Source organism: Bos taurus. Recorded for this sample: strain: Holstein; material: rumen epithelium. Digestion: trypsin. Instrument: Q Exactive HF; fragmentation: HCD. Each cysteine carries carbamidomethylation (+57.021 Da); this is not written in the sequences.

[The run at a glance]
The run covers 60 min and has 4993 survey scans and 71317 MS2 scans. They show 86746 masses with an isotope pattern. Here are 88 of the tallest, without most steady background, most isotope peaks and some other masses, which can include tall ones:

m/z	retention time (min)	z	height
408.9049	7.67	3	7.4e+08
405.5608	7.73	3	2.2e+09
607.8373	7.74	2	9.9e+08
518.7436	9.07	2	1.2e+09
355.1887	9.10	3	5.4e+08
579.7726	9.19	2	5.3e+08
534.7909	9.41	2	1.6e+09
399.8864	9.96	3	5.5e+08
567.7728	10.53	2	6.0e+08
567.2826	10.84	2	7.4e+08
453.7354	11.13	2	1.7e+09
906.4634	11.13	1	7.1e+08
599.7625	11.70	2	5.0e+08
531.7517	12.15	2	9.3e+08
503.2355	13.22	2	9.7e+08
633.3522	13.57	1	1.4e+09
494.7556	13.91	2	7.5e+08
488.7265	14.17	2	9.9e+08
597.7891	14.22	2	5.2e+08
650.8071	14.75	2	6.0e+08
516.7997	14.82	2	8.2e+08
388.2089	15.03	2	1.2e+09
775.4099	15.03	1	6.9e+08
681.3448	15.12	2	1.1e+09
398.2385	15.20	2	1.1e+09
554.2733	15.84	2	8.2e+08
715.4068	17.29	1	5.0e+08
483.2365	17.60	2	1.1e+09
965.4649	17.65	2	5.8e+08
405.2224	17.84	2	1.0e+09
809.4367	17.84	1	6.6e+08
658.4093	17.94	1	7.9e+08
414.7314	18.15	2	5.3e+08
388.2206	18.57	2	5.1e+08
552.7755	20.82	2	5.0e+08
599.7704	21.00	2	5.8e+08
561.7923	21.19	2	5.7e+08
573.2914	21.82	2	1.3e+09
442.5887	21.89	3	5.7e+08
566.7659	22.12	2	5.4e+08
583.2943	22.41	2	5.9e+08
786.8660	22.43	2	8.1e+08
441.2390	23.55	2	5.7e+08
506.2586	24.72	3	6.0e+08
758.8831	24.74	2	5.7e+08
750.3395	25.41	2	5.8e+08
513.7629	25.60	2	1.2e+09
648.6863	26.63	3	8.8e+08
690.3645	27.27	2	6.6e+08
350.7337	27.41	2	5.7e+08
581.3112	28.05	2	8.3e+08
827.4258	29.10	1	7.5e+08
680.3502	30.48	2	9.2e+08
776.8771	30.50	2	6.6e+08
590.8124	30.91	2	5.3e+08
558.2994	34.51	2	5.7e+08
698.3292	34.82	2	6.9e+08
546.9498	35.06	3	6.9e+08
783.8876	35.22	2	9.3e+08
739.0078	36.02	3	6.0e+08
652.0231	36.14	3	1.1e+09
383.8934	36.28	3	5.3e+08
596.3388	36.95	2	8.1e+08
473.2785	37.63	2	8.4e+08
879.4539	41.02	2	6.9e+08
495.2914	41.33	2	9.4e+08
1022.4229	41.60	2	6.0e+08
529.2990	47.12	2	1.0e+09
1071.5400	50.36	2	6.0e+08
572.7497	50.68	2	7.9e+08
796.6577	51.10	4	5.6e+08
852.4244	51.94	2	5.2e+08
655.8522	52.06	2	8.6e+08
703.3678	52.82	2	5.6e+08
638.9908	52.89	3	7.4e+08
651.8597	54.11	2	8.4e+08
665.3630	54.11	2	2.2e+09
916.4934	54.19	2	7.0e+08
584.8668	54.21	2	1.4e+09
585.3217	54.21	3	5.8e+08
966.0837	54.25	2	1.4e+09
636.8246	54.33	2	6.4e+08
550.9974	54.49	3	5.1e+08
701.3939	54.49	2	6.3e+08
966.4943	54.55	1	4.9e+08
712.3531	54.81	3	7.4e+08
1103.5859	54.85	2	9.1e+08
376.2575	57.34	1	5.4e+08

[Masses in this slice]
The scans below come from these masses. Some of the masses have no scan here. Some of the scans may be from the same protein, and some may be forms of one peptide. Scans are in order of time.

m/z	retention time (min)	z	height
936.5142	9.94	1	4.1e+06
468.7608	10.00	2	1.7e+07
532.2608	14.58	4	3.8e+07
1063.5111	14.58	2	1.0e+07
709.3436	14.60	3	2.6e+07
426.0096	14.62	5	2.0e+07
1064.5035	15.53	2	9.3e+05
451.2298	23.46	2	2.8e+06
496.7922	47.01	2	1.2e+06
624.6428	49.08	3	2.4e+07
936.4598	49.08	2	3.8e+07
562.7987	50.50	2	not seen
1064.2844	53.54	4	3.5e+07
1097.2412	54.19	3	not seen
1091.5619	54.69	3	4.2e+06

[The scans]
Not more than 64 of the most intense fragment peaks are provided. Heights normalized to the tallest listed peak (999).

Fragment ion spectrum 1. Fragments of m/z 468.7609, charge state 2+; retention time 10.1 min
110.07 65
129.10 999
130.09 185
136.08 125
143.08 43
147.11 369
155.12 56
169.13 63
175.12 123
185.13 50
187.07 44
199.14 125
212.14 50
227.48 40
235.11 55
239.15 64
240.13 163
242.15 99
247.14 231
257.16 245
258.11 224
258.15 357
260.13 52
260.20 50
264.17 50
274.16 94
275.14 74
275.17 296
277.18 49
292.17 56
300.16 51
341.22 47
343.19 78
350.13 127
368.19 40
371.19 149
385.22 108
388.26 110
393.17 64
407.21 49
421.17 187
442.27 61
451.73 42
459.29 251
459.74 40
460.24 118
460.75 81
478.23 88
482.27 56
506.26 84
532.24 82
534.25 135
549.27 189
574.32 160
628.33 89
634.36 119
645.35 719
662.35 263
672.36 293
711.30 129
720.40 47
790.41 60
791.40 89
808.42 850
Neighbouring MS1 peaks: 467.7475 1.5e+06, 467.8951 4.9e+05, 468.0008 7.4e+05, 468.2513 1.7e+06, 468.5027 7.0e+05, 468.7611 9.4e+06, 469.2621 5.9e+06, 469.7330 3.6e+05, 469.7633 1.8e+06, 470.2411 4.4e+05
Candidate: KYADALQK [0.99]
Protein: Sulfide:quinone oxidoreductase, mitochondrial (SQOR, F1MKF8)
Annotated peaks: 129.10 -> y1-H2O+, 130.09 -> y1-NH3+, 136.08 -> imm(Y), 147.11 -> y1+, 185.13 -> int AL, 187.07 -> int AD, 235.11 -> int YA, 242.15 -> int LQ, 257.16 -> y2-H2O+, 258.11 -> int ADA, 258.15 -> y2-NH3+, 264.17 -> a2+, 274.16 -> b2-H2O+, 275.14 -> b5++, 275.17 -> y2+, 292.17 -> b2+, 300.16 -> int DAL, 371.19 -> int ADAL, 388.26 -> y3+, 442.27 -> y4-NH3+, 459.29 -> y4+, 478.23 -> b4+, 532.24 -> b5-NH3+, 549.27 -> b5+, 574.32 -> y5+, 628.33 -> y6-NH3+, 634.36 -> a6+, 645.35 -> y6+, 662.35 -> b6+, 790.41 -> b7+, 791.40 -> y7-NH3+, 808.42 -> y7+

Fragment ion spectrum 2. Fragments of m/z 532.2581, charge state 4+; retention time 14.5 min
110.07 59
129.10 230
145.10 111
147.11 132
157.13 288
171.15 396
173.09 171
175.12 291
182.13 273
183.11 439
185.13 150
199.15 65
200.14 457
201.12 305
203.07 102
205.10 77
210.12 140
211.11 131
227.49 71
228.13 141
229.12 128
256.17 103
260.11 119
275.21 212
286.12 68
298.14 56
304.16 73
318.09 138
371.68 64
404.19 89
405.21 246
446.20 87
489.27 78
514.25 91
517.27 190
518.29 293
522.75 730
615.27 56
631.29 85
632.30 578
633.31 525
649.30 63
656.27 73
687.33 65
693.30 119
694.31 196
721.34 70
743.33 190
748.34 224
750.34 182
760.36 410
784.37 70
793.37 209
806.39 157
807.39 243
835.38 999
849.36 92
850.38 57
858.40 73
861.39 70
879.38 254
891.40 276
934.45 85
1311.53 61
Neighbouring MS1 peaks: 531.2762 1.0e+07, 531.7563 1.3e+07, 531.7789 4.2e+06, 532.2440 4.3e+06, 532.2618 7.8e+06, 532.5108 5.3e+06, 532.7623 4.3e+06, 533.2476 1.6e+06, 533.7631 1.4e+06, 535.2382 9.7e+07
Candidate: VVDLNPDKNCIHTDDDKK [0.90]
Protein: Sulfide:quinone oxidoreductase, mitochondrial (SQOR, F1MKF8)
Annotated peaks: 110.07 -> imm(H), 129.10 -> y1-H2O+, 147.11 -> y1+, 171.15 -> a2+, 199.15 -> b2+, 275.21 -> y2+, 687.33 -> y11++, 721.34 -> y6+, 784.37 -> y13-H2O++, 793.37 -> y13++, 850.38 -> y14++, 858.40 -> y7+

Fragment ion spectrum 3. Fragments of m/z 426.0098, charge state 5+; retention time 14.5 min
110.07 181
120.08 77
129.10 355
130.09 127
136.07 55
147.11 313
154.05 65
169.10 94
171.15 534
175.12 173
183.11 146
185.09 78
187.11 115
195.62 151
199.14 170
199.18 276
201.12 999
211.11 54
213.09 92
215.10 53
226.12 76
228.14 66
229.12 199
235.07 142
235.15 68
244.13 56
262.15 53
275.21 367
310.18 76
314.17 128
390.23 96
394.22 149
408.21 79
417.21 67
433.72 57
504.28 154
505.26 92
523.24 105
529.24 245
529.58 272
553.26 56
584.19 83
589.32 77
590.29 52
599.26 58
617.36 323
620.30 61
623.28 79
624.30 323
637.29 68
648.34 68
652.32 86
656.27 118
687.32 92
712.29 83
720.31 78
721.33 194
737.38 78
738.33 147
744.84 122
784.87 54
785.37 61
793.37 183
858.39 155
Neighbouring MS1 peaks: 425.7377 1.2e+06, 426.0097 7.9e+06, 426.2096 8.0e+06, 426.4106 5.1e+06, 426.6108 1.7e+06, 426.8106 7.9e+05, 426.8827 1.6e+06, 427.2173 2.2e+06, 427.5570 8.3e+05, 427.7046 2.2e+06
Same neutral mass as scan 2, in a different charge state and at about the same time. The peaks in common include that scan's b2+, y1+, y2+, y6+, y7+, y11++ and y13++.
Candidate: VVDLNPDKNCIHTDDDKK [0.99]
Protein: Sulfide:quinone oxidoreductase, mitochondrial (SQOR, F1MKF8)
Annotated peaks: 110.07 -> imm(H), 129.10 -> y1-H2O+, 130.09 -> y1-NH3+, 147.11 -> y1+, 171.15 -> a2+, 187.11 -> y3-NH3++, 195.62 -> y3++, 199.14 -> b2+, 244.13 -> y4-H2O++, 275.21 -> y2+, 314.17 -> b3+, 390.23 -> y3+, 505.26 -> y4+, 529.24 -> y13+++, 529.58 -> y13+++ M+1, 623.28 -> y10++, 687.32 -> y11++, 721.33 -> y6+, 744.84 -> y12++, 793.37 -> y13++, 858.39 -> y7+

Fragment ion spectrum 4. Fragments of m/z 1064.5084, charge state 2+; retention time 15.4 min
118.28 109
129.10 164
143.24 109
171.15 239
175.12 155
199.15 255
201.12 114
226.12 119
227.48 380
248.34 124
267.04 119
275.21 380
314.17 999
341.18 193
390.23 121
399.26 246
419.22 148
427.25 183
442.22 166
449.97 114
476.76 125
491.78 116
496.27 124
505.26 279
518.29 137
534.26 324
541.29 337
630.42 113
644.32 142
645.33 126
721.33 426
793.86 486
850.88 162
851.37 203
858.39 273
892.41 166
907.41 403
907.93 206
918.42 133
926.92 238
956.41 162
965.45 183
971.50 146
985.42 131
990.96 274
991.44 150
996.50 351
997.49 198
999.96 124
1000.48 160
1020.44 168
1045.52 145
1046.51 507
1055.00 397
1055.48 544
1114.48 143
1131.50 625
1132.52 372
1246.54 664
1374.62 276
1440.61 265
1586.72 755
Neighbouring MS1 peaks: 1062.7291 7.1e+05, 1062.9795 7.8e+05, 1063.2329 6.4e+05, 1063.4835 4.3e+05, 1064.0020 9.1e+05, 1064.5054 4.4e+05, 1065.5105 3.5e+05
Candidate: VVDLNPDKN(+0.98)CIHTDDDKK at M+1 [0.90]
Protein: Sulfide:quinone oxidoreductase, mitochondrial (SQOR, F1MKF8)
Annotated peaks: 129.10 -> y1-H2O+, 171.15 -> a2+, 199.15 -> b2+, 275.21 -> y2+, 314.17 -> b3+, 390.23 -> y3+, 399.26 -> a4+, 427.25 -> b4+, 505.26 -> y4+, 541.29 -> b5+, 721.33 -> y6+, 793.86 -> y13++, 850.88 -> y14++, 858.39 -> y7+, 907.41 -> y15++, 926.92 -> b16++, 956.41 -> y16-NH3++, 971.50 -> y8+, 990.96 -> b17++, 996.50 -> b9+, 1055.00 -> parent-H2O++, 1055.48 -> parent-NH3++, 1114.48 -> y9-NH3+, 1131.50 -> y9+, 1246.54 -> y10+, 1374.62 -> y11+, 1586.72 -> y13+

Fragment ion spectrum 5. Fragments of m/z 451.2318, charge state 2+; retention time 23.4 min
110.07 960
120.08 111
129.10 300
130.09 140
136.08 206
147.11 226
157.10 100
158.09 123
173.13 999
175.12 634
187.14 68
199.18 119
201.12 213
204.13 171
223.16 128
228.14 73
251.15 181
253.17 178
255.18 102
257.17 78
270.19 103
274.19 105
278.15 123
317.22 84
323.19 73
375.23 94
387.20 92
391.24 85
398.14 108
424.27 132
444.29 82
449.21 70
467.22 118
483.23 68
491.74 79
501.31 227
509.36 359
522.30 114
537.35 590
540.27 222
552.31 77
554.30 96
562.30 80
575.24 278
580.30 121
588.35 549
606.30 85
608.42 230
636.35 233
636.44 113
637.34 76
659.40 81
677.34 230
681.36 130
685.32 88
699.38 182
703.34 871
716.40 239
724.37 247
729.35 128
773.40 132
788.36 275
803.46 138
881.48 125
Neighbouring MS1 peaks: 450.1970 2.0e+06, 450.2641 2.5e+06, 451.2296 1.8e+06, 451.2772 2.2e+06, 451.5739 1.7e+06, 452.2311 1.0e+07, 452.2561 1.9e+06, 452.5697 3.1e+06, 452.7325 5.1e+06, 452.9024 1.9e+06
Candidate: LSM(+15.99)YLMK [0.99]
Protein: Sulfide:quinone oxidoreductase, mitochondrial (SQOR, F1MKF8)
Annotated peaks: 129.10 -> y1-H2O+, 130.09 -> y1-NH3+, 136.08 -> imm(Y), 147.11 -> y1+, 173.13 -> a2+, 201.12 -> b2+, 278.15 -> y2+, 391.24 -> y3+, 554.30 -> y4+, 606.30 -> b5-H2O+, 637.34 -> y5-CH4SO+, 724.37 -> y6-CH4SO+, 788.36 -> y6+
Likely also present: LRPGIVQSGGIVR [z=3] - 175.12 -> y1+, 270.19 -> b2+, 274.19 -> y2+, 424.27 -> b4+, 444.29 -> y4+, 501.31 -> y5+, 537.35 -> b5+, 588.35 -> y6+, 716.40 -> y7+

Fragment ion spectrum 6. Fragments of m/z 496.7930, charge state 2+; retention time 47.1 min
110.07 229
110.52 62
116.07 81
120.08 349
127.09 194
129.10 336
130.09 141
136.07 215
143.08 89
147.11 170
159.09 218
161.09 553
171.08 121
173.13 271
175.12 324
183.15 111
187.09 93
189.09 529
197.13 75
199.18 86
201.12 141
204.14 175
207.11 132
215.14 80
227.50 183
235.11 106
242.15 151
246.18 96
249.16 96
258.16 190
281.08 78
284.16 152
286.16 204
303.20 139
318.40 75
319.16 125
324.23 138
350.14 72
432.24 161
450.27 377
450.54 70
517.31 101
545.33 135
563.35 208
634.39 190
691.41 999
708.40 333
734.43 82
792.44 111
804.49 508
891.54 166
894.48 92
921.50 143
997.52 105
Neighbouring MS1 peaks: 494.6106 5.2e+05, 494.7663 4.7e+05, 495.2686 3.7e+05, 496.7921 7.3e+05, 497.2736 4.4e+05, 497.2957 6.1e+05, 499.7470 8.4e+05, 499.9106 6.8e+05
Candidate: TSLGAIFGVK [0.99]
Protein: Sulfide:quinone oxidoreductase, mitochondrial (SQOR, F1MKF8)
Annotated peaks: 120.08 -> imm(F), 129.10 -> y1-H2O+, 130.09 -> y1-NH3+, 147.11 -> y1+, 161.09 -> a2+, 171.08 -> b2-H2O+, 173.13 -> int SL-CO, 189.09 -> b2+, 201.12 -> int SL, 246.18 -> y2+, 284.16 -> b3-H2O+, 303.20 -> y3+, 450.27 -> y4+, 563.35 -> y5+, 634.39 -> y6+, 691.41 -> y7+, 804.49 -> y8+, 891.54 -> y9+

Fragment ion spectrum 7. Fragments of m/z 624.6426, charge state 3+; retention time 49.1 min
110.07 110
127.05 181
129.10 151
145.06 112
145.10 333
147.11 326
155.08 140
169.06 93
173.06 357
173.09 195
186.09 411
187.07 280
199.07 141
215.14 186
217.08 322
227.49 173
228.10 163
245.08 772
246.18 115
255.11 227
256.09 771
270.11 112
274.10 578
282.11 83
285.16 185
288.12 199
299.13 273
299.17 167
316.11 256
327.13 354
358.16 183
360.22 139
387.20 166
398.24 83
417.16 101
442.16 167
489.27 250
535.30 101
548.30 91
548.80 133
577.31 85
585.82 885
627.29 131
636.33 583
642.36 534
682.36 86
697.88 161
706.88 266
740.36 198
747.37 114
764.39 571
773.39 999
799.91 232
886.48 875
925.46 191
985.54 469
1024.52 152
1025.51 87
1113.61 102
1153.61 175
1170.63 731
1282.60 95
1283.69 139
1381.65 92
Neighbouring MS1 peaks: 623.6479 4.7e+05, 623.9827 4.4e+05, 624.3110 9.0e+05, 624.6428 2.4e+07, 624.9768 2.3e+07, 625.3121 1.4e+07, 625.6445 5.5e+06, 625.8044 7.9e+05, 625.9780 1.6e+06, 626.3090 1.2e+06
Candidate: GDTADEIGQVLHFENVK [0.99]
Protein: Serpin B5 (SERPINB5, A0A3Q1NF64)
Annotated peaks: 110.07 -> imm(H), 129.10 -> y1-H2O+, 145.06 -> a2+, 145.10 -> int TA-CO, 147.11 -> y1+, 155.08 -> int TA-H2O, 173.06 -> b2+, 173.09 -> int TA, 186.09 -> int GQ, 187.07 -> int AD, 199.07 -> int DT-H2O, 217.08 -> int DT, 245.08 -> int DE, 246.18 -> y2+, 256.09 -> b3-H2O+, 270.11 -> int DTA-H2O, 274.10 -> b3+, 288.12 -> int DTA, 299.17 -> int IGQ, 316.11 -> int ADE, 327.13 -> b4-H2O+, 358.16 -> int DEI, 360.22 -> y3+, 387.20 -> y6++, 398.24 -> int IGQV, 417.16 -> int TADE, 442.16 -> b5-H2O+, 489.27 -> y4+, 548.30 -> y9-H2O++, 548.80 -> y9-NH3++, 577.31 -> y10-NH3++, 585.82 -> y10++, 636.33 -> y5+, 642.36 -> y11++, 697.88 -> y12-H2O++, 706.88 -> y12++, 764.39 -> y13++, 773.39 -> y6+, 799.91 -> y14++, 886.48 -> y7+, 985.54 -> y8+, 1113.61 -> y9+, 1153.61 -> y10-NH3+, 1170.63 -> y10+

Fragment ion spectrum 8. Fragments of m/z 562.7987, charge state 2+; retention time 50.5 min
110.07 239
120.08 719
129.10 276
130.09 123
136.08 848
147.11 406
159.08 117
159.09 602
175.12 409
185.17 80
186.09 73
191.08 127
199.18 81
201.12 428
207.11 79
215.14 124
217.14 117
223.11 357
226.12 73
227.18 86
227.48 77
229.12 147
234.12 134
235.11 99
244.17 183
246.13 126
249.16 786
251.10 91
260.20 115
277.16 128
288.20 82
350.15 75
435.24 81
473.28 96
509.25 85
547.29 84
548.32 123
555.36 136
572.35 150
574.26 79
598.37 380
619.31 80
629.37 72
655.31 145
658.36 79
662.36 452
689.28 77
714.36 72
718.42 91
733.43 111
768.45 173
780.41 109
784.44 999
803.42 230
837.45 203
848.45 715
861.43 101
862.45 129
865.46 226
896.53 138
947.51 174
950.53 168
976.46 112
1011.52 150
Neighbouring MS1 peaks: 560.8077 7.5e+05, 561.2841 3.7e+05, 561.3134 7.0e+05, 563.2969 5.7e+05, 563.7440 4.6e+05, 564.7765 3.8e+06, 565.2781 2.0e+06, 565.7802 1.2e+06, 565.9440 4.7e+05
Candidate: LYWNLM(+15.99)LR [0.99]
Protein: Sulfide:quinone oxidoreductase, mitochondrial (SQOR, F1MKF8)
Annotated peaks: 136.08 -> imm(Y), 159.09 -> imm(W), 175.12 -> y1+, 249.16 -> a2+, 277.16 -> b2+, 288.20 -> y2+, 435.24 -> y3+, 548.32 -> y4+, 598.37 -> y5-CH4SO+, 662.36 -> y5+, 784.44 -> y6-CH4SO+, 848.45 -> y6+, 947.51 -> y7-CH4SO+, 1011.52 -> y7+

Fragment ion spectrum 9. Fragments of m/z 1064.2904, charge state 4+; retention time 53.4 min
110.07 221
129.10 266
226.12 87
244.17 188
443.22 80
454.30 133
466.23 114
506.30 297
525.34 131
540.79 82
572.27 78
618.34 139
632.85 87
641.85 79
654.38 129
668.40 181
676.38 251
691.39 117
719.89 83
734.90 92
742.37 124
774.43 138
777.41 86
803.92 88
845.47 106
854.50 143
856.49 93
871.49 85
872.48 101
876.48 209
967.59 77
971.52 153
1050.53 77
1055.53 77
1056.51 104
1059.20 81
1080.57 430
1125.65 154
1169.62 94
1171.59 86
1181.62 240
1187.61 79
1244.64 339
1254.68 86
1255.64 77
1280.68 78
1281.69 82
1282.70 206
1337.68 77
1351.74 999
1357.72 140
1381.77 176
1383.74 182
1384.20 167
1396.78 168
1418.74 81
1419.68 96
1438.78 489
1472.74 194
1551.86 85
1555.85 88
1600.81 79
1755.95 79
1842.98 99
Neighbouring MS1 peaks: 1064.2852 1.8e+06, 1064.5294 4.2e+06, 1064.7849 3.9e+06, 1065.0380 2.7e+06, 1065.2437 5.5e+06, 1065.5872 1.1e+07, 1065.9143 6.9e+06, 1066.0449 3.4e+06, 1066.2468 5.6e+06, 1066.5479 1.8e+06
Candidate: ADKQEAVFENLDKPGETQVISYEMLHVTPPMSPPDVLK at M+1 [0.55]
Protein: Sulfide:quinone oxidoreductase, mitochondrial (SQOR, F1MKF8), if the peptide is right
Annotated peaks: 110.07 -> imm(H), 129.10 -> y1-H2O+, 443.22 -> b4+, 540.79 -> y10++, 572.27 -> b5+, 668.40 -> y6+, 742.37 -> b7+, 1080.57 -> y10+, 1181.62 -> y11+, 1280.68 -> y12+, 1281.69 -> y12+ M+1

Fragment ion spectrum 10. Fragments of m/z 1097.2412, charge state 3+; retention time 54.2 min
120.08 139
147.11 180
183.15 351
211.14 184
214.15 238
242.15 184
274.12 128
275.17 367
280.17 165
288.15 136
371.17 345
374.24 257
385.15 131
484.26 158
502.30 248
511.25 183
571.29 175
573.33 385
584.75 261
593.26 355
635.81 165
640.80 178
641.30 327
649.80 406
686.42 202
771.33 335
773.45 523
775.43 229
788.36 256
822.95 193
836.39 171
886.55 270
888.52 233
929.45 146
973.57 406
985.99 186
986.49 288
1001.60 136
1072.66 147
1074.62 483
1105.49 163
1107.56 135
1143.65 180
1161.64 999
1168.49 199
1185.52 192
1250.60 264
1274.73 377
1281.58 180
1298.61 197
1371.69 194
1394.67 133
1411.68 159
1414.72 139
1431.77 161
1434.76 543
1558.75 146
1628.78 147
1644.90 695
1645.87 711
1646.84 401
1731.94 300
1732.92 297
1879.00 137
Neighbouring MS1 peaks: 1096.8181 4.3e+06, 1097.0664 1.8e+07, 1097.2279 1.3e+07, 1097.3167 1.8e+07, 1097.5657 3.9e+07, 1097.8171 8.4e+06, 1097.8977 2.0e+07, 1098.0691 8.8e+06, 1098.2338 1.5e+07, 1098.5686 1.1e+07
Candidate: QLCEKEPADNILFSPICLSTSLSLAQVGAK [0.90]
Protein: Serpin B5 (SERPINB5, A0A3Q1NF64)
Annotated peaks: 120.08 -> imm(F), 147.11 -> y1+, 183.15 -> int PI-CO, 211.14 -> int PI, 214.15 -> a2+, 242.15 -> b2+, 274.12 -> int LC, 275.17 -> y3+, 371.17 -> int PIC, 374.24 -> y4+, 385.15 -> b3-NH3+, 484.26 -> int PICL, 502.30 -> y5+, 511.25 -> int PADNI, 571.29 -> int PICLS, 573.33 -> y6+, 584.75 -> b10-NH3++, 593.26 -> b10++, 640.80 -> b11-H2O++, 649.80 -> b11++, 686.42 -> y7+, 771.33 -> b6-NH3+, 773.45 -> y8+, 788.36 -> b6+, 822.95 -> y16++, 886.55 -> y9+, 973.57 -> y10+, 1074.62 -> y11+, 1143.65 -> y12-H2O+, 1161.64 -> y12+, 1168.49 -> b10-NH3+, 1185.52 -> b10+, 1250.60 -> b22-NH3++, 1274.73 -> y13+, 1281.58 -> b11-NH3+, 1298.61 -> b11+, 1394.67 -> b12-NH3+, 1411.68 -> b12+, 1434.76 -> y14+, 1558.75 -> b13+, 1644.90 -> y16+, 1731.94 -> y17+, 1879.00 -> y18+

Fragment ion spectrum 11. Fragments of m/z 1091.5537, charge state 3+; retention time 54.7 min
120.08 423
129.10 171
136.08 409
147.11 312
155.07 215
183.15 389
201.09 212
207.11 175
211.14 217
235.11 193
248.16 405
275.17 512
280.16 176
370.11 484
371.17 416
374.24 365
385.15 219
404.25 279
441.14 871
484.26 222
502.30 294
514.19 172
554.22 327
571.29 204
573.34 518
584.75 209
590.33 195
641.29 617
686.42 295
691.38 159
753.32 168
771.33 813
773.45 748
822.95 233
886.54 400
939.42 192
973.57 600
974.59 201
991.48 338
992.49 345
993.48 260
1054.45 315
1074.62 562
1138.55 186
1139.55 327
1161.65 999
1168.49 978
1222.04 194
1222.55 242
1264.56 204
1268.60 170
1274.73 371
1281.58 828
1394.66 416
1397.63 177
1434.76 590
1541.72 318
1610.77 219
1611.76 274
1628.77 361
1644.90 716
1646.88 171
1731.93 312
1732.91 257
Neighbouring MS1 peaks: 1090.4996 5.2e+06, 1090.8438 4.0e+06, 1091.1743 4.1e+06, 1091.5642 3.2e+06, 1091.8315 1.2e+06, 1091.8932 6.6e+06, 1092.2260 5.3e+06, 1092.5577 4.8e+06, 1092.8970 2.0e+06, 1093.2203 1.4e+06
Relative to scan 10, the neutral mass is about 17.06 Da lighter. The peaks in common include that scan's y10+, y11+, y12+, y13+, y14+, y16+, y16++ and y17+. Shifted by that mass: scan 10's b13+ to 1541.72.
Candidate: (-17.03)-QLCEKEPADNILFSPICLSTSLSLAQVGAK [0.99]
Protein: Serpin B5 (SERPINB5, A0A3Q1NF64)
Annotated peaks: 120.08 -> imm(F), 129.10 -> y1-H2O+, 147.11 -> y1+, 183.15 -> int PI-CO, 207.11 -> b2-H2O+, 211.14 -> int PI, 235.11 -> int FS, 275.17 -> y3+, 371.17 -> int PIC, 374.24 -> y4+, 385.15 -> b3+, 484.26 -> int PICL, 502.30 -> y5+, 514.19 -> b4+, 571.29 -> int PICLS, 573.34 -> y6+, 584.75 -> b10++, 641.29 -> b11++, 686.42 -> y7+, 753.32 -> b6-H2O+, 771.33 -> b6+, 773.45 -> y8+, 822.95 -> y16++, 886.54 -> y9+, 939.42 -> b8+, 973.57 -> y10+, 1054.45 -> b9+, 1074.62 -> y11+, 1161.65 -> y12+, 1168.49 -> b10+, 1264.56 -> b11-NH3+, 1274.73 -> y13+, 1281.58 -> b11+, 1394.66 -> b12+, 1434.76 -> y14+, 1541.72 -> b13+, 1610.77 -> b14-H2O+, 1611.76 -> b14-H2O+ M+1, 1628.77 -> b14+, 1644.90 -> y16+, 1731.93 -> y17+
Likely also present: SGTIFDNFLITNDEAYAEEFGNETWGVTK [z=3] - 248.16 -> y2+, 404.25 -> y4+, 590.33 -> y5+, 691.38 -> y6+, 991.48 -> y9+, 1138.55 -> y10+

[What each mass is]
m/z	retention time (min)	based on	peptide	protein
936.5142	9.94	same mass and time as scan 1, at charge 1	KYADALQK	SQOR
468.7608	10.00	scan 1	KYADALQK	SQOR
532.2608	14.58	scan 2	VVDLNPDKNCIHTDDDKK	SQOR
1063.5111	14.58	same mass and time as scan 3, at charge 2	VVDLNPDKNCIHTDDDKK	SQOR
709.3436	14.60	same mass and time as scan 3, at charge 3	VVDLNPDKNCIHTDDDKK	SQOR
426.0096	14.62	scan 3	VVDLNPDKNCIHTDDDKK	SQOR
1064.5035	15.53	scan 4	VVDLNPDKN(+0.98)CIHTDDDKK at M+1	SQOR
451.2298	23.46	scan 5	LSM(+15.99)YLMK	SQOR
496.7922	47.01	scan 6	TSLGAIFGVK	SQOR
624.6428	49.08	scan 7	GDTADEIGQVLHFENVK	SERPINB5
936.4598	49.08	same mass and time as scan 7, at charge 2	GDTADEIGQVLHFENVK	SERPINB5
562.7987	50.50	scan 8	LYWNLM(+15.99)LR	SQOR
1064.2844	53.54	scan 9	ADKQEAVFENLDKPGETQVISYEMLHVTPPMSPPDVLK at M+1 (uncertain)	SQOR, if the peptide is right
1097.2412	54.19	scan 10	QLCEKEPADNILFSPICLSTSLSLAQVGAK	SERPINB5
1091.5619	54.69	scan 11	(-17.03)-QLCEKEPADNILFSPICLSTSLSLAQVGAK	SERPINB5

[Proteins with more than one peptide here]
- Scans 1, 2, 3, 4, 5, 6 and 8: 5 peptides of Sulfide:quinone oxidoreductase, mitochondrial (SQOR, F1MKF8). These scans cover residues 118-135, 231-248, 412-418 and 425-432 of its 450 residues. Scan 9 may belong here too.
- Scans 7, 10 and 11: 2 peptides of Serpin B5 (SERPINB5, A0A3Q1NF64). These scans cover residues 62-108 of its 419 residues.